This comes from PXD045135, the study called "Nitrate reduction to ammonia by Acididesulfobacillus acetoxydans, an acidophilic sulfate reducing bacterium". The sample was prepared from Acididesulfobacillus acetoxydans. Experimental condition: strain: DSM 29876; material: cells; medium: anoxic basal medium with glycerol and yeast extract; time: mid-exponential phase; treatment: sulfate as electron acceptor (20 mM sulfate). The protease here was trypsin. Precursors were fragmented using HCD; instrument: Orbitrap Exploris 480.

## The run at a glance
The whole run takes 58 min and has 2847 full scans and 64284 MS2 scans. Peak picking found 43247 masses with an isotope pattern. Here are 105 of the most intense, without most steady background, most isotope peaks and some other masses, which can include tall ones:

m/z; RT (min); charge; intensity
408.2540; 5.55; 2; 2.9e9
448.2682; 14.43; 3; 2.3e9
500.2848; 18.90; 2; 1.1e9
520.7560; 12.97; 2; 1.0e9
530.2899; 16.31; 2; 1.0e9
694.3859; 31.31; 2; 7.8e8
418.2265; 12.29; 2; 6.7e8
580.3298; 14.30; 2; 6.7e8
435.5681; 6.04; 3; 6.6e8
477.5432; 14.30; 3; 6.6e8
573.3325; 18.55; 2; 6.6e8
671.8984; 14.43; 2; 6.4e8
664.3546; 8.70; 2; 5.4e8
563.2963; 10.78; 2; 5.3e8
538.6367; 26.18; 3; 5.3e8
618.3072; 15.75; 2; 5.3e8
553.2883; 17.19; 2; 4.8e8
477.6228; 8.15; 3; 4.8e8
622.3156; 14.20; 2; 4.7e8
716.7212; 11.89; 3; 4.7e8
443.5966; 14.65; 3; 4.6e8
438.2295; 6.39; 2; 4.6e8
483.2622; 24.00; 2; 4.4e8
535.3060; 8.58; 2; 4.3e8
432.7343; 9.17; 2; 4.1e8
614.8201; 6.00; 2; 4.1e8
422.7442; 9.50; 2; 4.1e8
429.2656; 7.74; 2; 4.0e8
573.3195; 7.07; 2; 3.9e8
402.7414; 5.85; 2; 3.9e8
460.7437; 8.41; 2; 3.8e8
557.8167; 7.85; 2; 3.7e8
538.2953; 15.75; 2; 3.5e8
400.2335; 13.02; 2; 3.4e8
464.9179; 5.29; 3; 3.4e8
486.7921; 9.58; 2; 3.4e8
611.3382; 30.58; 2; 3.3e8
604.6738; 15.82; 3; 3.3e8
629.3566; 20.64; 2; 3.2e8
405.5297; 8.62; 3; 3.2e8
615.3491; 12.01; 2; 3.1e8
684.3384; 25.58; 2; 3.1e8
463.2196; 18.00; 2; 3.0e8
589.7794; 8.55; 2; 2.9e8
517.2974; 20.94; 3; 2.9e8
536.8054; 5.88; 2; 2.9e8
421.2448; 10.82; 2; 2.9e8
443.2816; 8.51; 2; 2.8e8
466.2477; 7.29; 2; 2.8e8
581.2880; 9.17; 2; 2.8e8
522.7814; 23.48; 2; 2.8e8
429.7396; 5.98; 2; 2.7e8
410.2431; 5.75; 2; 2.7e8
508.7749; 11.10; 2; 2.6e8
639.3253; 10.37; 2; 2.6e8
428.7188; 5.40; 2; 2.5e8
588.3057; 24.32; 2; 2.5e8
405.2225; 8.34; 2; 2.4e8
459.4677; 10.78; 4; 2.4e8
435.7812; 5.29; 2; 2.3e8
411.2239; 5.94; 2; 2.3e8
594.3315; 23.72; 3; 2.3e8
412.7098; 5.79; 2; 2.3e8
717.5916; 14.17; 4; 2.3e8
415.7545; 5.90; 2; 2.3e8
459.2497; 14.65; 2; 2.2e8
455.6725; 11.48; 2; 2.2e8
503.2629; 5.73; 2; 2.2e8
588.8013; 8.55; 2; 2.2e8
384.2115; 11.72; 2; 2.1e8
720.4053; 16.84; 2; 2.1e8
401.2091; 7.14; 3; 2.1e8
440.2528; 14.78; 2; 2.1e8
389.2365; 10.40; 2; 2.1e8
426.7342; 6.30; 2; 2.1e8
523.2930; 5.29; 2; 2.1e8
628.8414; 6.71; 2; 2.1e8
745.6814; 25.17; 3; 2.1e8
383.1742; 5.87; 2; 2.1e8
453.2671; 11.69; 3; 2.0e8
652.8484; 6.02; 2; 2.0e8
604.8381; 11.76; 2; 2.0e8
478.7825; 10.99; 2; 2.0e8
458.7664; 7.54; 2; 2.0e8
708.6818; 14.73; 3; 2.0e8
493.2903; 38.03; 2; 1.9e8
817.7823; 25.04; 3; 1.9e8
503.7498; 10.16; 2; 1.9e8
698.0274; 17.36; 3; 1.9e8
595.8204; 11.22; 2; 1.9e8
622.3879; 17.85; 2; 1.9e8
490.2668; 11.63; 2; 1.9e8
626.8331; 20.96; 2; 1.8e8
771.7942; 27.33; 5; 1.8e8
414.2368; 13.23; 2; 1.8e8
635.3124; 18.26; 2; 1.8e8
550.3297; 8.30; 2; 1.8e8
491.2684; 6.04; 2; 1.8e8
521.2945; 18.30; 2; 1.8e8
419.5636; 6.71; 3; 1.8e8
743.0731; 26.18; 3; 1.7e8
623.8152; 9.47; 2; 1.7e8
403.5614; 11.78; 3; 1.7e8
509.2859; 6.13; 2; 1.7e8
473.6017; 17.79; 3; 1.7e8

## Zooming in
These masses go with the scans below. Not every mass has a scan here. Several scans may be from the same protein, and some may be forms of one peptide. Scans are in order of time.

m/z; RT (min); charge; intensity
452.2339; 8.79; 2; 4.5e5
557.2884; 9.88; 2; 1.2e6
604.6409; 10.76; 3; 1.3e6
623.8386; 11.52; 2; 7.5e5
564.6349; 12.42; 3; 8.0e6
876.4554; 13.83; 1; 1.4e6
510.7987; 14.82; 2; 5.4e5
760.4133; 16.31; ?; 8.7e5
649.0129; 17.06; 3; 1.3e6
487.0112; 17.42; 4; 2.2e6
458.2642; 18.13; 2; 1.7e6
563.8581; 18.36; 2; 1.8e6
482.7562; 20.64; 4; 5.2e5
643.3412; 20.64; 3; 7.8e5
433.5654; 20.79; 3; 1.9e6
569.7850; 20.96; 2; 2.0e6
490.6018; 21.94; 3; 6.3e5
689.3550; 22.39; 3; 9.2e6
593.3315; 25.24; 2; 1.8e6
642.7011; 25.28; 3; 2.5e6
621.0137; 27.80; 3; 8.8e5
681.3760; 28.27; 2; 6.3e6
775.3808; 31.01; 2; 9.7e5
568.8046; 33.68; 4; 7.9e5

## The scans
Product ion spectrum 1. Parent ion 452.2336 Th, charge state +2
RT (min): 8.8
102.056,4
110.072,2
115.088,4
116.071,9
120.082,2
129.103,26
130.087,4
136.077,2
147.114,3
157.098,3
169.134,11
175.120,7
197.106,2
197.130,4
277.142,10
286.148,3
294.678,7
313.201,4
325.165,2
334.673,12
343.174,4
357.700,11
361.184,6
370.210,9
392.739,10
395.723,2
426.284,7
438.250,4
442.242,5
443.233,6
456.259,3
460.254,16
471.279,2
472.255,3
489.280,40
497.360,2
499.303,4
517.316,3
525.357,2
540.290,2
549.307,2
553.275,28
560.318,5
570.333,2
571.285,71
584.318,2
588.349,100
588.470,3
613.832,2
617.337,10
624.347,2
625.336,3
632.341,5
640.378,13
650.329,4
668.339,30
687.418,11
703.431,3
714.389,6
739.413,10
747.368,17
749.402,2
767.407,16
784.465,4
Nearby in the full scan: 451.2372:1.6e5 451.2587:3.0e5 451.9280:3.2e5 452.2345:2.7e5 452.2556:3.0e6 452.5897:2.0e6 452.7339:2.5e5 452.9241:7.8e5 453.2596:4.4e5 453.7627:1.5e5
Interpretation: GVDDQTLR
Confidence in the match: 0.90
Other contenders: none in contention
Source protein: Helix_turn_helix multiple antibiotic resistance protein (DEACI_2495, A0A8S0XBZ9)
Assignments:
129.103  a2
157.098  b2
175.120  y1
443.233  precursor-H2O^2+
499.303  y4-H2O
517.316  y4
632.341  y5
747.368  y6
Probably mixed in: EGRLDPVVGREK, charge 3, m/z 452.26; its peaks: y1 147.114, b3 343.174, b4 456.259, y4 489.280, b5 571.285, y5 588.349, b6 668.339, y6 687.418, b7 767.407

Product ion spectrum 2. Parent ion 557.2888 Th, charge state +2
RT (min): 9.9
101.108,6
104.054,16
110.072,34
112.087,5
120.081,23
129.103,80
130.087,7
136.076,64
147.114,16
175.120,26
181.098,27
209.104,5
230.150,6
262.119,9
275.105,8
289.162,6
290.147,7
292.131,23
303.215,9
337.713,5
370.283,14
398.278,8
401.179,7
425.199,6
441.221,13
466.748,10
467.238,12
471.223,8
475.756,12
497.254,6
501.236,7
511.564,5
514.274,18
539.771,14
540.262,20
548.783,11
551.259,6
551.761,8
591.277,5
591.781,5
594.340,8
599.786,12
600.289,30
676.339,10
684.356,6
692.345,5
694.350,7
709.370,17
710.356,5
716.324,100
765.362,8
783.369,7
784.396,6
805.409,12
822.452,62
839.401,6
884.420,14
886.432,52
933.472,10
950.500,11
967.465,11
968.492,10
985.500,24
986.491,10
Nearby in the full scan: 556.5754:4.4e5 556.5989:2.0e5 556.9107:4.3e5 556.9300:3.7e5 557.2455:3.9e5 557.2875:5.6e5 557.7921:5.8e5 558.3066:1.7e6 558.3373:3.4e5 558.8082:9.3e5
Interpretation: YQIDRYQK
Confidence in the match: 0.98
Other contenders: none in contention
Source protein: Uncharacterized protein (DEACI_1095, A0A8S0WEY0)
Assignments:
101.108  imm. K
112.087  imm. R-NH3
129.103  y1-H2O
130.087  y1-NH3
136.076  imm. Y
147.114  y1
275.105  b2-NH3
289.162  y4-NH3^2+
292.131  b2
466.748  y7-H2O^2+
467.238  y7-NH3^2+
475.756  y7^2+
548.783  precursor-NH3^2+
594.340  y4
676.339  b5
692.345  y5-NH3
709.370  y5
805.409  y6-NH3
822.452  y6
839.401  b6
933.472  y7-NH3
950.500  y7
967.465  b7
Probably mixed in: KVGIPEAEDR, charge 2, m/z 557.30; its peaks: y1 175.120, y2 290.147, b4 398.278, y6 716.324, y8 886.432, y9 985.500

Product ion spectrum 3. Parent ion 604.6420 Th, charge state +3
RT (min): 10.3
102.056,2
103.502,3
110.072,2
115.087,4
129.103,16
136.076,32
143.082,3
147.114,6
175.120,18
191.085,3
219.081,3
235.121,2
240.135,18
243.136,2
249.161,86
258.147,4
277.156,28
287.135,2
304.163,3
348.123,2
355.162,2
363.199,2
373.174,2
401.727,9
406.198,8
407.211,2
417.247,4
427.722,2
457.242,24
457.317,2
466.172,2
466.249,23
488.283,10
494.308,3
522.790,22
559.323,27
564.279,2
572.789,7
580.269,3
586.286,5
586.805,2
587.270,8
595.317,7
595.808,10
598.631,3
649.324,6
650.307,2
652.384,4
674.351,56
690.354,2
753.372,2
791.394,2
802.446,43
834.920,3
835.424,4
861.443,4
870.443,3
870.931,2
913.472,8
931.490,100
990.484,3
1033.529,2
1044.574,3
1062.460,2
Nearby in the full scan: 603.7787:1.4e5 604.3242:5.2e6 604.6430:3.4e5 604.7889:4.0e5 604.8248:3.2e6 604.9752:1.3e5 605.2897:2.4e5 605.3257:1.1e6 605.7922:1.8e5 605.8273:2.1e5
Interpretation: ADLLEVGDVPADAEIER
Confidence in the match: 0.45
Other contenders: none of these (prob. 0.55)
Source protein: 2',3'-cyclic-nucleotide 2'-phosphodiesterase/3'-nucleotidase (DEACI_0175, A0A8S0W672), if the peptide is right
Assignments:
102.056  imm. E
175.120  y1
287.135  y2-NH3
304.163  y2
417.247  y3
586.286  y11^2+
Probably mixed in: YIEKDAALER, charge 2, m/z 604.32; its peaks: b2 277.156, b3 406.198, y4 488.283, y5 559.323, b5 649.324, y6 674.351, b7 791.394, y7 802.446, y8 931.490, b9 1033.529, y9 1044.574

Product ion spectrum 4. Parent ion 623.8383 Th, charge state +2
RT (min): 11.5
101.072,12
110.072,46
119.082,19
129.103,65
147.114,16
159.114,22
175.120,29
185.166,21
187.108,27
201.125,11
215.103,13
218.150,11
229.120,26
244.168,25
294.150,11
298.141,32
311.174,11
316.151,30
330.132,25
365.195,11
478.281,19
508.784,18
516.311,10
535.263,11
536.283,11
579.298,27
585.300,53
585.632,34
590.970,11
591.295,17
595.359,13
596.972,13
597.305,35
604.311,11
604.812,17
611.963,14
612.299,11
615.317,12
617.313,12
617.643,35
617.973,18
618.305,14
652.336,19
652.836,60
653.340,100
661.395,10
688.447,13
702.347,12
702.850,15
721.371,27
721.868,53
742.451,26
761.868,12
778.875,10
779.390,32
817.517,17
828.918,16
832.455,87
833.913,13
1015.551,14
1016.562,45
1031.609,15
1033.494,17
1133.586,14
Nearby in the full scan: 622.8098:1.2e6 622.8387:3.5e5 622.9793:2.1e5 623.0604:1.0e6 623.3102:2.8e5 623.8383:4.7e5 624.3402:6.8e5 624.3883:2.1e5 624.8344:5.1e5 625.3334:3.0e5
Interpretation: LDSVGNTTAAVAK
Confidence in the match: 0.99
Other contenders: none in contention
Source protein: Putative K(+)-stimulated pyrophosphate-energized sodium pump (hppA, A0A8S0VVN1)
Assignments:
129.103  y1-H2O
147.114  y1
201.125  a2
218.150  y2
229.120  b2
298.141  b3-H2O
316.151  b3
615.317  precursor-NH3^2+
661.395  y7
832.455  y9
1133.586  y12

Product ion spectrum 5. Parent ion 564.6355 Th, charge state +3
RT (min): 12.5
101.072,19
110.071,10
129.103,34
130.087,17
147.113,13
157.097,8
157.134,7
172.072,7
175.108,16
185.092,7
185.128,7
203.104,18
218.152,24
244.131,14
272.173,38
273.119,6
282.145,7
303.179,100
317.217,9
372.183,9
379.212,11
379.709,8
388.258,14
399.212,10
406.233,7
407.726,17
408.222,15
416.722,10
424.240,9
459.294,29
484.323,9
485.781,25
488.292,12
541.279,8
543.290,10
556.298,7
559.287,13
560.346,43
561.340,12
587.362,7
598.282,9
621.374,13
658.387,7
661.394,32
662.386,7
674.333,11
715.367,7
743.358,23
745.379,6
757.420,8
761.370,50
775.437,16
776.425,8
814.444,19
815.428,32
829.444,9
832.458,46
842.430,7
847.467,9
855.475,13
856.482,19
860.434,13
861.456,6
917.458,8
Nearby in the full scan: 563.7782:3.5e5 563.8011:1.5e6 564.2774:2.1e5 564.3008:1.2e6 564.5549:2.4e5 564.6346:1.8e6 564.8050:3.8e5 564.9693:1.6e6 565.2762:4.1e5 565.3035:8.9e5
Compared with scan 4, the neutral mass is about 445.22 Da heavier. The peaks in common include scan 4's y1, y2, y7 and y9. Shifted by that mass: that scan's b2 to 674.333 (b6 here), b3 to 761.370 (b7 here).
Interpretation: TTDKLDSVGNTTAAVAK
Confidence in the match: 0.99
Other contenders: none in contention
Source protein: Putative K(+)-stimulated pyrophosphate-energized sodium pump (hppA, A0A8S0VVN1)
Assignments:
129.103  y1-H2O
130.087  y1-NH3
147.113  y1
157.097  int. VG
172.072  int. GN
175.108  a2
185.092  b2-H2O
203.104  b2
218.152  y2
244.131  int. DK
273.119  int. GNT
317.217  y3
372.183  b7-H2O^2+
379.212  y8-H2O^2+
379.709  y8-NH3^2+
388.258  y4
407.726  y9-H2O^2+
408.222  y9-NH3^2+
416.722  y9^2+
459.294  y5
560.346  y6
661.394  y7
674.333  b6
743.358  b7-H2O
757.420  y8-H2O
761.370  b7
775.437  y8
814.444  y9-H2O
815.428  y9-NH3
832.458  y9
842.430  b8-H2O
860.434  b8
917.458  b9

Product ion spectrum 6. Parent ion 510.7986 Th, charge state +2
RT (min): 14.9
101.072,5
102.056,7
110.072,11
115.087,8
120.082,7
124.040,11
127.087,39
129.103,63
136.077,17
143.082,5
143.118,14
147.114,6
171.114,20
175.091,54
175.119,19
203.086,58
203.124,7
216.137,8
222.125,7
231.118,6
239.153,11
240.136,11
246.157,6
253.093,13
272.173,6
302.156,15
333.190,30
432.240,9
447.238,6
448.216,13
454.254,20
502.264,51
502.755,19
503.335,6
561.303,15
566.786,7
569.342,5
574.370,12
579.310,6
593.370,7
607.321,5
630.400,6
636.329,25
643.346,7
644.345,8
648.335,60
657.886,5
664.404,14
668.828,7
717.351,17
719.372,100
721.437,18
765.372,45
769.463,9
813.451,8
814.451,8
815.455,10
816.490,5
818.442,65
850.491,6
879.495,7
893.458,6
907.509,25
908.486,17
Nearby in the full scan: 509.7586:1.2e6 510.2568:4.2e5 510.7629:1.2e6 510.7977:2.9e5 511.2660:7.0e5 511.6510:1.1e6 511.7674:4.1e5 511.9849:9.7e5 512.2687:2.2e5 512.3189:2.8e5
Interpretation: IGEFASKLR
Confidence in the match: 0.90
Other contenders: none in contention
Source protein: 5-dehydro-4-deoxy-D-glucuronate isomerase (DEACI_0482, A0A8S0WA91)
Assignments:
102.056  imm. E
120.082  imm. F
143.118  a2
171.114  b2
175.119  y1
454.254  y8^2+
503.335  y4
574.370  y5
721.437  y6
850.491  y7
907.509  y8
Probably mixed in: QKEGFWAR, charge 2, m/z 511.27; its peaks: y2 246.157, y3 432.240, y4 579.310, y5 636.329, y6 765.372

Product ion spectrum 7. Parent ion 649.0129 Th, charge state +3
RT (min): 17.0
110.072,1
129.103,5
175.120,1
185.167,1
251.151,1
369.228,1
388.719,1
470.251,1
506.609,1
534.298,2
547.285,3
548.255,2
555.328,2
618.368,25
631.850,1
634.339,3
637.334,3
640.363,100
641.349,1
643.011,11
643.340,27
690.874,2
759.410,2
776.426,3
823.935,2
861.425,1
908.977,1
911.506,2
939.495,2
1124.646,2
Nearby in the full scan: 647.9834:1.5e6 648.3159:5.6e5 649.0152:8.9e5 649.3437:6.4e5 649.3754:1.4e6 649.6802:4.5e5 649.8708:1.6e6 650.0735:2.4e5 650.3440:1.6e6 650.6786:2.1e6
Interpretation: QGLEHLAEKYKTGESVR
Confidence in the match: 0.99
Other contenders: none in contention
Source protein: Acetylornithine aminotransferase (argD, A0A8S0W224)
Assignments:
110.072  imm. H
175.120  y1
388.719  y7^2+
470.251  y8^2+
534.298  y9^2+
547.285  y5
548.255  b5-NH3
634.339  y11^2+
643.011  precursor-H2O^3+
643.340  precursor-NH3^3+
690.874  y12^2+
759.410  y13^2+
776.426  y7
823.935  y14^2+
908.977  y16^2+
939.495  y8

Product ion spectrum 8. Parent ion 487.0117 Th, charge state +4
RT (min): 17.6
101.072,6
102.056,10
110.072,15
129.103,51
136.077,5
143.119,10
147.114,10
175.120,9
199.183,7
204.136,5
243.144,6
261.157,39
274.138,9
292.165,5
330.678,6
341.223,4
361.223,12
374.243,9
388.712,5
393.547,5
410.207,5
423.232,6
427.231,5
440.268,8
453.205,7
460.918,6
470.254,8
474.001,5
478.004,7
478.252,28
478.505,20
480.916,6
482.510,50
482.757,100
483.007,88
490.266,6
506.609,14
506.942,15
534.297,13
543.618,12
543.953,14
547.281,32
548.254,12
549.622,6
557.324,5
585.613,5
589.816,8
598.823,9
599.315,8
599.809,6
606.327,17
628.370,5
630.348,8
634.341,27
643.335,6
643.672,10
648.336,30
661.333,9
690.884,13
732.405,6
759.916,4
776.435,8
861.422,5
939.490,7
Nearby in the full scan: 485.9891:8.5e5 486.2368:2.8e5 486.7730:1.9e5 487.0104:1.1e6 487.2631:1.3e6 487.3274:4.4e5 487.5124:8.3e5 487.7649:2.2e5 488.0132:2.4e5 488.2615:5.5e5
The same neutral mass as scan 7, in a different charge state. Recurring here: scan 7's y5, y7, y7^2+, y8, y8^2+, y9^2+, y11^2+ and y12^2+.
Interpretation: QGLEHLAEKYKTGESVR
Confidence in the match: 0.99
Other contenders: none in contention
Source protein: Acetylornithine aminotransferase (argD, A0A8S0W224)
Assignments:
101.072  a1
102.056  imm. E
110.072  imm. H
136.077  imm. Y
175.120  y1
274.138  b5-H2O^2+
292.165  int. KY
330.678  b6-H2O^2+
361.223  y3
388.712  y7^2+
410.207  b4-H2O
423.232  y11^3+
460.918  y12^3+
470.254  y8^2+
482.510  precursor-H2O^4+
482.757  precursor-NH3^4+
483.007  precursor-NH3^4+ iso1
490.266  y4
506.609  y13^3+
506.942  y13^3+ iso1
534.297  y9^2+
547.281  y5
548.254  b5-NH3
549.622  y14^3+
589.816  y10-H2O^2+
598.823  y10^2+
606.327  y16^3+
634.341  y11^2+
648.336  y6
661.333  b6-NH3
690.884  y12^2+
776.435  y7
861.422  b8-NH3
939.490  y8

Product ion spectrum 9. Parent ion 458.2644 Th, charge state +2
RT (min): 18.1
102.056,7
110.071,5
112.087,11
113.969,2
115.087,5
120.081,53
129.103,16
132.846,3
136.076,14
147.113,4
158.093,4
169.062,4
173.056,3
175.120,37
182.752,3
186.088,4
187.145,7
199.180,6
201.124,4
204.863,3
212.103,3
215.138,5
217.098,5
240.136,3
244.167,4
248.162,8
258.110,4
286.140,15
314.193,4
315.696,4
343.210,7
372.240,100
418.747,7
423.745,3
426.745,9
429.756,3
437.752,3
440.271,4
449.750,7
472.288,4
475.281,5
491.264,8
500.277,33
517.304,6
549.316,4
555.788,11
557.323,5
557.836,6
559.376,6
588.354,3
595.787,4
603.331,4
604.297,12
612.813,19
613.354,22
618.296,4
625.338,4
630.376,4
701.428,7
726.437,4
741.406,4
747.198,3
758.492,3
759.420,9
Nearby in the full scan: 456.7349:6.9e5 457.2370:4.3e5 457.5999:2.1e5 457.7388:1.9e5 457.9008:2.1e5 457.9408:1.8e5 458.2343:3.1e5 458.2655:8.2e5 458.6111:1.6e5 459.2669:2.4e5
Interpretation: GDLLWRR
Confidence in the match: 0.90
Other contenders: none in contention
Source protein: 5-dehydro-4-deoxy-D-glucuronate isomerase (DEACI_0482, A0A8S0WA91)
Assignments:
112.087  imm. R-NH3
158.093  y1-NH3
173.056  b2
175.120  y1
286.140  b3
314.193  y2-NH3
315.696  y4^2+
372.240  y5^2+
429.756  y6^2+
449.750  precursor-NH3^2+
500.277  y3-NH3
517.304  y3
613.354  y4-NH3
630.376  y4
726.437  y5-NH3
741.406  b6

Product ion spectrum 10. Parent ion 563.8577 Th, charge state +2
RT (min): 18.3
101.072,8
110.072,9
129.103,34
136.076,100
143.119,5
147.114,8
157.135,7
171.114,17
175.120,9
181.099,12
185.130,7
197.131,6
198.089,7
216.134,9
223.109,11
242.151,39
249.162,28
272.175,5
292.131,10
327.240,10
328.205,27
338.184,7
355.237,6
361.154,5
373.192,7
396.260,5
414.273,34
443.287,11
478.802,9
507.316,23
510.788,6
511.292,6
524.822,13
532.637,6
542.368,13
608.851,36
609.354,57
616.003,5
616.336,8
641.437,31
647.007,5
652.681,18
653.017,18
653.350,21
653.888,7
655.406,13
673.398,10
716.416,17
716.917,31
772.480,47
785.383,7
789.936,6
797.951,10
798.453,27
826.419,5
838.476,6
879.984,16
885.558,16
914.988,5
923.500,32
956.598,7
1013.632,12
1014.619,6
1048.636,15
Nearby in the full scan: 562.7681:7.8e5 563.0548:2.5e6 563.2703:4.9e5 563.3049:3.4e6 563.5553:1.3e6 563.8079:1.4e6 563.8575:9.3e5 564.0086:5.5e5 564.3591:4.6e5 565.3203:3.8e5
Interpretation: LGALMVKPGLK
Confidence in the match: 0.99
Other contenders: none in contention
Source protein: Phosphate acyltransferase (plsX, A0A8S0X0R7)
Assignments:
129.103  y1-H2O
143.119  a2
147.114  y1
171.114  b2
242.151  b3
327.240  a4
355.237  b4
373.192  int. GALM
396.260  y4-H2O
414.273  y4
443.287  y8^2+
478.802  y9^2+
507.316  y10^2+
542.368  y5
641.437  y6
772.480  y7
885.558  y8
956.598  y9
1013.632  y10

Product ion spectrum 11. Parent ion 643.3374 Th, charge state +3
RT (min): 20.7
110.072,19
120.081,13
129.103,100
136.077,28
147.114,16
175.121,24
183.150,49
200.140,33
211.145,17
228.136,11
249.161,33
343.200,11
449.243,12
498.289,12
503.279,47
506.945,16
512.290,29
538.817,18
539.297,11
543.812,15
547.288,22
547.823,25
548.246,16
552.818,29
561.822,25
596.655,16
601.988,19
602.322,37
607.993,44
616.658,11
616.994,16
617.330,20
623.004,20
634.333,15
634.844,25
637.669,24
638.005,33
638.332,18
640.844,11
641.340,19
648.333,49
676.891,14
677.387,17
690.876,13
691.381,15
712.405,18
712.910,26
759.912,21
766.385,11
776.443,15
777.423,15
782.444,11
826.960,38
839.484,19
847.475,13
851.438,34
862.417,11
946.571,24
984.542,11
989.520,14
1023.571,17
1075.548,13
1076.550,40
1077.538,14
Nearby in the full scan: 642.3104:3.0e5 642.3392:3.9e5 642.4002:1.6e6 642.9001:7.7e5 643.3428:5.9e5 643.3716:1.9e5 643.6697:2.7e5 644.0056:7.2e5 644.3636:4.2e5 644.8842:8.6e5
Against scan 7, this peptide measures about 17.03 Da lighter. The peaks in common include that scan's y1, y5, y7, y11^2+ and y12^2+.
Interpretation: [Gln->pyro-Glu]-QGLEHLAEKYKTGESVR
Confidence in the match: 0.90
Other contenders: none in contention
Source protein: Acetylornithine aminotransferase (argD, A0A8S0W224)
Assignments:
110.072  imm. H
136.077  imm. Y
175.121  y1
547.288  y5
548.246  b5
634.333  y11^2+
637.669  precursor-NH3^3+
638.005  precursor-NH3^3+ iso1
640.844  b11^2+
648.333  y6
690.876  y12^2+
691.381  y12^2+ iso1
776.443  y7
989.520  b9

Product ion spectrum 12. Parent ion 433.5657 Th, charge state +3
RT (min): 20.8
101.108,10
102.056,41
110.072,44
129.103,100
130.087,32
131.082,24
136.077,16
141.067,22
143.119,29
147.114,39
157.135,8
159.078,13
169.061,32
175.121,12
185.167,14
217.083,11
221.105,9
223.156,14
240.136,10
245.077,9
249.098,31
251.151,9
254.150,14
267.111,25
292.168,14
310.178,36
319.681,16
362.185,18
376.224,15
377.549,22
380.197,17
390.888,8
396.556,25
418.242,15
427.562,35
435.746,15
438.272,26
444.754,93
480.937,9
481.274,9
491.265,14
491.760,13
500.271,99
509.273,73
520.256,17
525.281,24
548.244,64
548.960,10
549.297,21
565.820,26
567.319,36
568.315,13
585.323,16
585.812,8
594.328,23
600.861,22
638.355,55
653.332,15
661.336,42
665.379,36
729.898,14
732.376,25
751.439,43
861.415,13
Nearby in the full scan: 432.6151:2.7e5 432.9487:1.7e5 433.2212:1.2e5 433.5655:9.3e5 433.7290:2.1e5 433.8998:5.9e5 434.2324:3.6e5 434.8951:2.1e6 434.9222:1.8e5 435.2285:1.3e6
Relative to scan 11, this peptide measures about 629.32 Da lighter. The peaks in common include that scan's b5. Moved by the same mass, divided by the ion's charge: scan 11's y11^2+ to 319.681 (y5^2+ here), y12^2+ to 376.224 (y6^2+ here).
Interpretation: [Gln->pyro-Glu]-QGLEHLAEKYK
Confidence in the match: 0.99
Other contenders: none in contention
Source protein: Acetylornithine aminotransferase (argD, A0A8S0W224)
Assignments:
101.108  imm. K
102.056  imm. E
110.072  imm. H
129.103  y1-H2O
130.087  y1-NH3
136.077  imm. Y
141.067  a2
147.114  y1
169.061  b2
223.156  int. HL-CO
249.098  int. EH-H2O
251.151  int. HL
254.150  a3
267.111  int. EH
292.168  y2-H2O
310.178  y2
319.681  y5^2+
362.185  int. LEH-H2O
376.224  y6^2+
377.549  y9^3+
380.197  int. LEH
396.556  y10^3+
427.562  precursor-H2O^3+
435.746  y7-H2O^2+
438.272  y3
444.754  y7^2+
500.271  y8-H2O^2+
509.273  y8^2+
520.256  a5
548.244  b5
565.820  y9^2+
567.319  y4
585.323  y10-H2O^2+
585.812  y10-NH3^2+
594.328  y10^2+
638.355  y5
661.336  b6
732.376  b7
751.439  y6
861.415  b8

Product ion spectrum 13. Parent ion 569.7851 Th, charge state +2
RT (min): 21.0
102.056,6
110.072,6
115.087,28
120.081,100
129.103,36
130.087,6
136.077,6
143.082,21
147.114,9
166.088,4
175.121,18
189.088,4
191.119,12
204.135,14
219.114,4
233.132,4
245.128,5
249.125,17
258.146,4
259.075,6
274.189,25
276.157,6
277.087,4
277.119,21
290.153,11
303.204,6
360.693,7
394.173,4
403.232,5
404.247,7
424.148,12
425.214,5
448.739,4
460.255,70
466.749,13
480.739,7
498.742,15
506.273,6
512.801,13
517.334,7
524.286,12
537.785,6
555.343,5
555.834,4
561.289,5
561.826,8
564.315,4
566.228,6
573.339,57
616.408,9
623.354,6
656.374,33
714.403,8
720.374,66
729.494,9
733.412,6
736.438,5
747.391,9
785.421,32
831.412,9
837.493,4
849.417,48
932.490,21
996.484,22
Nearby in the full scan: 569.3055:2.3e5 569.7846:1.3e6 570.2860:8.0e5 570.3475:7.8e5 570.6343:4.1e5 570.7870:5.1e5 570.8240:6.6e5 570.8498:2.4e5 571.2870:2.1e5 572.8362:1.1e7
Interpretation: AAFEM[Oxidation]IGEVR
Confidence in the match: 0.99
Other contenders: none in contention
Source protein: Putative K(+)-stimulated pyrophosphate-energized sodium pump (hppA, A0A8S0VVN1)
Assignments:
102.056  imm. E
115.087  a2
120.081  imm. F
143.082  b2
175.121  y1
191.119  int. AF-CO
219.114  int. AF
249.125  int. FE-CO
259.075  int. EM[Oxidation]-H2O
274.189  y2
277.087  int. EM[Oxidation]
277.119  int. FE
290.153  b3
360.693  y6^2+
403.232  y3
425.214  y7^2+
460.255  y4
466.749  y8-CH4SO^2+
498.742  y8^2+
537.785  precursor-CH4SO^2+
566.228  b5
573.339  y5
656.374  y6-CH4SO
720.374  y6
785.421  y7-CH4SO
831.412  y7-H2O
849.417  y7
932.490  y8-CH4SO
996.484  y8

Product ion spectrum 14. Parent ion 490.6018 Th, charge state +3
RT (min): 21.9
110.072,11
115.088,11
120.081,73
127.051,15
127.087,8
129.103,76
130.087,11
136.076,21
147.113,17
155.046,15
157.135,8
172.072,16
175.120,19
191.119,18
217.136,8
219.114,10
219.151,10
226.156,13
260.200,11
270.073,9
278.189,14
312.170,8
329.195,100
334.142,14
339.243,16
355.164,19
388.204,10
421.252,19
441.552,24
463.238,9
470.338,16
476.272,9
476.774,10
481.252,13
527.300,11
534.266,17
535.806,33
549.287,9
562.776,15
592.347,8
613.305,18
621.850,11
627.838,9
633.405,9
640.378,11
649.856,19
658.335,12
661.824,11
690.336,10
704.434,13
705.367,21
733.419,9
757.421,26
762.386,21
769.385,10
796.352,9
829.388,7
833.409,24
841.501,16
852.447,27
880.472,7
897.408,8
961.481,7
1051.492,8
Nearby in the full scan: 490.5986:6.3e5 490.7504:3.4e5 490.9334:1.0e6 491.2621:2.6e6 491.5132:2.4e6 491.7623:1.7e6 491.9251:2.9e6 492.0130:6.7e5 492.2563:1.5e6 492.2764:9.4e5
Interpretation: GNDLTQHAYPLLK
Confidence in the match: 0.99
Other contenders: none in contention
Source protein: Phosphate acyltransferase (plsX, A0A8S0X0R7)
Assignments:
110.072  imm. H
129.103  y1-H2O
130.087  y1-NH3
136.076  imm. Y
147.113  y1
155.046  b2-NH3
172.072  b2
260.200  y2
270.073  b3-NH3
421.252  y7^2+
470.338  y4
476.774  y8-NH3^2+
527.300  y9-NH3^2+
535.806  y9^2+
592.347  y10^2+
633.405  y5
649.856  y11^2+
704.434  y6
841.501  y7

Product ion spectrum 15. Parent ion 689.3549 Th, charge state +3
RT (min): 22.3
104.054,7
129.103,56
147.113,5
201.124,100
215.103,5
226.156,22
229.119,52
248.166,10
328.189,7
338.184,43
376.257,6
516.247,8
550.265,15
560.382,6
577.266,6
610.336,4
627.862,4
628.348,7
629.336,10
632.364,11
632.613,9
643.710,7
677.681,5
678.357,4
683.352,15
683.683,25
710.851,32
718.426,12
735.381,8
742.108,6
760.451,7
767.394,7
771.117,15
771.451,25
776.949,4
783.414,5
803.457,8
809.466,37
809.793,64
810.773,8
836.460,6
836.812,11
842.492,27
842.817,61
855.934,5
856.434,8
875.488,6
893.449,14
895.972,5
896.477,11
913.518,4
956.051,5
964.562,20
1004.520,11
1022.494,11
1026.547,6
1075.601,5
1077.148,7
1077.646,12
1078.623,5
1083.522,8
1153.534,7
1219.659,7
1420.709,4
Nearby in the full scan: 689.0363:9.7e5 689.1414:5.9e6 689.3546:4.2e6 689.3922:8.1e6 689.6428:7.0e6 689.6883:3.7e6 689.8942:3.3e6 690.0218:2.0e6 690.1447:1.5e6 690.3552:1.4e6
Interpretation: QFKEIPGIMEGTGKPDYR
Confidence in the match: 0.99
Other contenders: none in contention
Source protein: Putative K(+)-stimulated pyrophosphate-energized sodium pump (hppA, A0A8S0VVN1)
Assignments:
104.054  imm. M
338.184  y2
516.247  b4-NH3
550.265  y4
577.266  y10^2+
628.348  b5-H2O
629.336  b5-NH3
678.357  y5
683.352  precursor-H2O^3+
683.683  precursor-NH3^3+
710.851  y13^2+
735.381  y6
767.394  y14^2+
783.414  b7-NH3
855.934  b16-H2O^2+
856.434  b16-NH3^2+
893.449  y8
895.972  y16^2+
896.477  y16^2+ iso1
913.518  b8
1022.494  y9
1026.547  b9-H2O
1153.534  y10

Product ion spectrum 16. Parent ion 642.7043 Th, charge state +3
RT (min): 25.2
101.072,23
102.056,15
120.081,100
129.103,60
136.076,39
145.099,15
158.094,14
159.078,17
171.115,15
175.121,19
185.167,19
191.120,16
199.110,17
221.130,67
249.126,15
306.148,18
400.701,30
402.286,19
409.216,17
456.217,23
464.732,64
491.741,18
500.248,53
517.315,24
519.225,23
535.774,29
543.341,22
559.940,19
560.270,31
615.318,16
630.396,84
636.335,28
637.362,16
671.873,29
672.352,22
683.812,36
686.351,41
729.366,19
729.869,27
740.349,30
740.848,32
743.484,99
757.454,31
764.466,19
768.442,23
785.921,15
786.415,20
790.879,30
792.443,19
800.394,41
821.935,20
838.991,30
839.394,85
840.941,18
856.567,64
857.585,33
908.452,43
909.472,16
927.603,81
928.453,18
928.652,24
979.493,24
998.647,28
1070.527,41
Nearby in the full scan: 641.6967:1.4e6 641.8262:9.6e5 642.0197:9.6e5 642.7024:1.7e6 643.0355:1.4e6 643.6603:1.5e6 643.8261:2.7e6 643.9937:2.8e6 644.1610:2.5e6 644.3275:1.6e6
Interpretation: LRSEEANQAALLLDRVK
Confidence in the match: 0.99
Other contenders: none in contention
Source protein: 5-dehydro-4-deoxy-D-glucuronate isomerase (DEACI_0482, A0A8S0WA91)
Assignments:
101.072  imm. Q
102.056  imm. E
129.103  y1-H2O
400.701  b7^2+
402.286  y3
456.217  b8-NH3^2+
464.732  b8^2+
491.741  b9-NH3^2+
500.248  b9^2+
517.315  y4
535.774  b10^2+
615.318  b5
630.396  y5
686.351  b6
743.484  y6
800.394  b7
856.567  y7
927.603  y8
928.453  b8
998.647  y9
1070.527  b10

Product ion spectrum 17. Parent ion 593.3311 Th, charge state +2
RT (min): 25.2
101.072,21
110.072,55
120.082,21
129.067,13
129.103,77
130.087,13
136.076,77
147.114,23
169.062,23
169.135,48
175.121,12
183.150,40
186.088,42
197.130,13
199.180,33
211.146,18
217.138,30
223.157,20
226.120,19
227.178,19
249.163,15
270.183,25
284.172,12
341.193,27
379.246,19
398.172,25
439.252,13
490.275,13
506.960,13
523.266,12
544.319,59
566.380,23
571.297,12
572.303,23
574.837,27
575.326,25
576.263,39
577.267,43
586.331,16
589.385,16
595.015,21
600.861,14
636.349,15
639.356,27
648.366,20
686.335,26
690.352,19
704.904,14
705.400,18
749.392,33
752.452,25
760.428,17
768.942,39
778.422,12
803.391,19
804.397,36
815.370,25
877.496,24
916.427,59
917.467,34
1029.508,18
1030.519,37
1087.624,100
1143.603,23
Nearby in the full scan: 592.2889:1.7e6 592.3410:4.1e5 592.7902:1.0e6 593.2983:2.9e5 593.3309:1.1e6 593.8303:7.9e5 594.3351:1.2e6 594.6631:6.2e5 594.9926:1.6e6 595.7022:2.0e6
Interpretation: VGLLNIGGEEGK
Confidence in the match: 0.90
Other contenders: none in contention
Source protein: Phosphate acyltransferase (plsX, A0A8S0X0R7)
Assignments:
129.103  a2
130.087  y1-NH3
147.114  y1
270.183  b3
576.263  y6
803.391  y8
Probably mixed in: KHIPIYLTEDMVGHK, charge 3, m/z 594.32; its peaks: y2 284.172, y3 341.193, b3 379.246, b5 589.385, y7 815.370, y9 1029.508

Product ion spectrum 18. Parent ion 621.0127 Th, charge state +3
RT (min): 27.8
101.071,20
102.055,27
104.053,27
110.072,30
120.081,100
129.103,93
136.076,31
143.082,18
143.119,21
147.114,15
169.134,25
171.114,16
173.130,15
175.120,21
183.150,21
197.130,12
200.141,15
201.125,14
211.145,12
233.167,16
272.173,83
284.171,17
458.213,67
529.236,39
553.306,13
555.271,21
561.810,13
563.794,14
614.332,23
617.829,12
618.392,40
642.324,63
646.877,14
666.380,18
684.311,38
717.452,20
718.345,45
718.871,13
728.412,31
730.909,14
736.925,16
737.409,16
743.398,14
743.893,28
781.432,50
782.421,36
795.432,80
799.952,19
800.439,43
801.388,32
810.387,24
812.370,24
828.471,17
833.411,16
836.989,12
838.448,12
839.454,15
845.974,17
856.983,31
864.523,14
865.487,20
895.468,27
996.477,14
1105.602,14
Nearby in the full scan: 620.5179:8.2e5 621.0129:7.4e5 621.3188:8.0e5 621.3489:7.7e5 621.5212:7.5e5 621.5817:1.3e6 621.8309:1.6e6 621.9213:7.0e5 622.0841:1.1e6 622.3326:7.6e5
Interpretation: MGSIYAERILGLREPR
Confidence in the match: 0.90
Other contenders: none in contention
Source protein: Phosphate acyltransferase (plsX, A0A8S0X0R7)
Assignments:
102.055  imm. E
104.053  imm. M
136.076  imm. Y
175.120  y1
272.173  y2
646.877  y11-NH3^2+
728.412  y12-NH3^2+
730.909  b13^2+
736.925  y12^2+
795.432  b14^2+
828.471  y14-NH3^2+
836.989  y14^2+
856.983  y15-NH3^2+
865.487  y15^2+
Probably mixed in: REGDALPVSAFSGREDGTFPLGTAAYEKR, charge 5, m/z 620.32; its peaks: b5 529.236, b6 642.324, b8 838.448, y8 895.468, y10 1105.602

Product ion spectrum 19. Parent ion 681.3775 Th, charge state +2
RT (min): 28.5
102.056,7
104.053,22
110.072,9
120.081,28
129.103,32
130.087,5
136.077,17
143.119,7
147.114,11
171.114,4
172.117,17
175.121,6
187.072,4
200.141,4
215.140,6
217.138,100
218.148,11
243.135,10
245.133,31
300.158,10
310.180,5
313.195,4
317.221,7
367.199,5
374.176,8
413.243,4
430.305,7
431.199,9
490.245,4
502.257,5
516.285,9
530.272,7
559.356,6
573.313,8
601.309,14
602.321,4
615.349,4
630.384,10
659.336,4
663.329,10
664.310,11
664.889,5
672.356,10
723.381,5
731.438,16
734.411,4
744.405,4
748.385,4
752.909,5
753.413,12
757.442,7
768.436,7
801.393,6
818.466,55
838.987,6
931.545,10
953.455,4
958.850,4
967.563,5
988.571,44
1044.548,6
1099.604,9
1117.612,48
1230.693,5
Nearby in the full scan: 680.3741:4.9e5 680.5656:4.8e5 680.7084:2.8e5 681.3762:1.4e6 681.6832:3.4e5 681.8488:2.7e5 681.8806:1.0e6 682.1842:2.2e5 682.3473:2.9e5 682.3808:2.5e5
Interpretation: MLEGLSTAELVAK
Confidence in the match: 0.99
Other contenders: none in contention
Source protein: Acetylornithine aminotransferase (argD, A0A8S0W224)
Assignments:
102.056  imm. E
104.053  imm. M
129.103  y1-H2O
130.087  y1-NH3
143.119  int. GL-CO
147.114  y1
171.114  int. GL
187.072  int. EG
200.141  y2-H2O
215.140  int. LE-CO
217.138  a2
218.148  y2
243.135  int. LE
245.133  b2
300.158  int. LEG
317.221  y3
374.176  b3
413.243  int. LEGL
430.305  y4
431.199  b4
559.356  y5
630.384  y6
731.438  y7
818.466  y8
931.545  y9
988.571  y10
1099.604  y11-H2O
1117.612  y11
1230.693  y12

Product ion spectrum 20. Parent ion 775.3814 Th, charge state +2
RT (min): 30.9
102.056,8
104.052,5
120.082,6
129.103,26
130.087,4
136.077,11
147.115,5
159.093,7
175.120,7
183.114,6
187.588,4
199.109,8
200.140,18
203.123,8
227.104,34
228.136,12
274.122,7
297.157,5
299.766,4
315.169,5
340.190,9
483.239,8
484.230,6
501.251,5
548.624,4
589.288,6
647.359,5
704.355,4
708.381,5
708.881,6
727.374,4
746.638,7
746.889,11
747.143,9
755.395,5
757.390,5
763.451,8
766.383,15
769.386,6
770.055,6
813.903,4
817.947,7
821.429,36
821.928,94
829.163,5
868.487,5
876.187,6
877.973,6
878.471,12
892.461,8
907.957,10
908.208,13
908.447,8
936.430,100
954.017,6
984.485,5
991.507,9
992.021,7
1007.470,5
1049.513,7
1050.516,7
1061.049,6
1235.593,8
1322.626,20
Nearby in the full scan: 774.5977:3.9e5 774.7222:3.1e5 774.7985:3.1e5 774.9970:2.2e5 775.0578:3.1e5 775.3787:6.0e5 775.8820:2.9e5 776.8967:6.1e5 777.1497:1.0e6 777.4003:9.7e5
Interpretation: QVSWIPSYGPEMR
Confidence in the match: 0.99
Other contenders: none in contention
Source protein: 2-oxoglutarate oxidoreductase (DEACI_2536, A0A8S0XC69)
Assignments:
102.056  imm. E
104.052  imm. M
136.077  imm. Y
159.093  imm. W
175.120  y1
200.140  a2
228.136  b2
297.157  b3-H2O
315.169  b3
483.239  b4-H2O
501.251  b4
766.383  precursor-H2O^2+
936.430  y8
1049.513  y9
1050.516  y9 iso1
1235.593  y10
1322.626  y11

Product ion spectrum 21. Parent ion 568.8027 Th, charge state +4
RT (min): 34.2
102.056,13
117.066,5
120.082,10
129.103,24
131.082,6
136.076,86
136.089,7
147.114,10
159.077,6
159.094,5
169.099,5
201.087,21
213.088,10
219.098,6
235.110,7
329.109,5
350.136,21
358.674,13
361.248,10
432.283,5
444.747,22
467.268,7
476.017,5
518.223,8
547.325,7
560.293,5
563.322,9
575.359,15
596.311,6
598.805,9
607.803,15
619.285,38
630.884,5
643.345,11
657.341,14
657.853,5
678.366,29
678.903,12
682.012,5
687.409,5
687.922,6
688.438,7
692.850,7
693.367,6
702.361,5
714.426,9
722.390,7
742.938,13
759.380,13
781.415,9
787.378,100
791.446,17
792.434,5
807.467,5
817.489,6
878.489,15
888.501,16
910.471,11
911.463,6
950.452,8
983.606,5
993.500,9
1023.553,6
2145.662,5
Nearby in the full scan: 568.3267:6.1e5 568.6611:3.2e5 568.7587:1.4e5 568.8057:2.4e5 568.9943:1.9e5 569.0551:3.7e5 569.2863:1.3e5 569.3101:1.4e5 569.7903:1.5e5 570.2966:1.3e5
Interpretation: TGKLFAHEWSGVAPDIMTLAK
Confidence in the match: 0.99
Other contenders: none in contention
Source protein: Acetylornithine aminotransferase (argD, A0A8S0W224)
Assignments:
102.056  imm. E
120.082  imm. F
129.103  y1-H2O
131.082  a2
147.114  y1
159.077  b2
159.094  imm. W
432.283  y4
444.747  y8^2+
547.325  b5
563.322  y5
598.805  b11-H2O^2+
607.803  b11^2+
657.341  b12^2+
692.850  b13^2+
759.380  y14^2+
791.446  y7
888.501  y8
993.500  y18^2+

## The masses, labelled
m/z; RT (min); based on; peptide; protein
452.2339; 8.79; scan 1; GVDDQTLR; Helix_turn_helix multiple antibiotic resistance protein (A0A8S0XBZ9)
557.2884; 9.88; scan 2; YQIDRYQK; Uncharacterized protein (A0A8S0WEY0)
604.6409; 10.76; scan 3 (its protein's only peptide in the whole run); ADLLEVGDVPADAEIER (only a guess); 2',3'-cyclic-nucleotide 2'-phosphodiesterase/3'-nucleotidase (A0A8S0W672), if the peptide is right (rests on one peptide)
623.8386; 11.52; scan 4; LDSVGNTTAAVAK; hppA
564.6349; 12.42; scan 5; TTDKLDSVGNTTAAVAK; hppA
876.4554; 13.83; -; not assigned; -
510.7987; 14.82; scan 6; IGEFASKLR; 5-dehydro-4-deoxy-D-glucuronate isomerase (A0A8S0WA91)
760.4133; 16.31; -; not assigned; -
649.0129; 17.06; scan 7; QGLEHLAEKYKTGESVR; argD
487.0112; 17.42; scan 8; QGLEHLAEKYKTGESVR; argD
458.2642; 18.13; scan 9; GDLLWRR; 5-dehydro-4-deoxy-D-glucuronate isomerase (A0A8S0WA91)
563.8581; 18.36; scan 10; LGALMVKPGLK; plsX
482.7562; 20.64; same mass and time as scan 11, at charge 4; [Gln->pyro-Glu]-QGLEHLAEKYKTGESVR; argD
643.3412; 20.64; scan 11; [Gln->pyro-Glu]-QGLEHLAEKYKTGESVR; argD
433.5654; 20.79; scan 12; [Gln->pyro-Glu]-QGLEHLAEKYK; argD
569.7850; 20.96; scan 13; AAFEM[Oxidation]IGEVR; hppA
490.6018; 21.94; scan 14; GNDLTQHAYPLLK; plsX
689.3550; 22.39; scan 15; QFKEIPGIMEGTGKPDYR; hppA
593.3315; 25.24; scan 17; VGLLNIGGEEGK; plsX
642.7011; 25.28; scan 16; LRSEEANQAALLLDRVK; 5-dehydro-4-deoxy-D-glucuronate isomerase (A0A8S0WA91)
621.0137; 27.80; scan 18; MGSIYAERILGLREPR; plsX
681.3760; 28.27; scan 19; MLEGLSTAELVAK; argD
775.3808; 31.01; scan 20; QVSWIPSYGPEMR; 2-oxoglutarate oxidoreductase (A0A8S0XC69)
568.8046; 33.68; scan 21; TGKLFAHEWSGVAPDIMTLAK; argD

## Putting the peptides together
- Scans 4, 5, 13 and 15: 4 peptides of Putative K(+)-stimulated pyrophosphate-energized sodium pump (hppA, A0A8S0VVN1). These scans cover residues 445-461, 520-529 and 531-548 of its 670 residues.
- Scans 6, 9 and 16: 3 peptides of 5-dehydro-4-deoxy-D-glucuronate isomerase (DEACI_0482, A0A8S0WA91). These scans cover residues 147-153 and 284-307 of its 339 residues.
- Scans 7, 8, 11, 12, 19 and 21: 4 peptides of Acetylornithine aminotransferase (argD, A0A8S0W224). These scans cover residues 1-13, 236-256 and 321-337 of its 402 residues.
- Scans 10, 14, 17 and 18: 4 peptides of Phosphate acyltransferase (plsX, A0A8S0X0R7). These scans cover residues 158-198 and 258-268 of its 331 residues.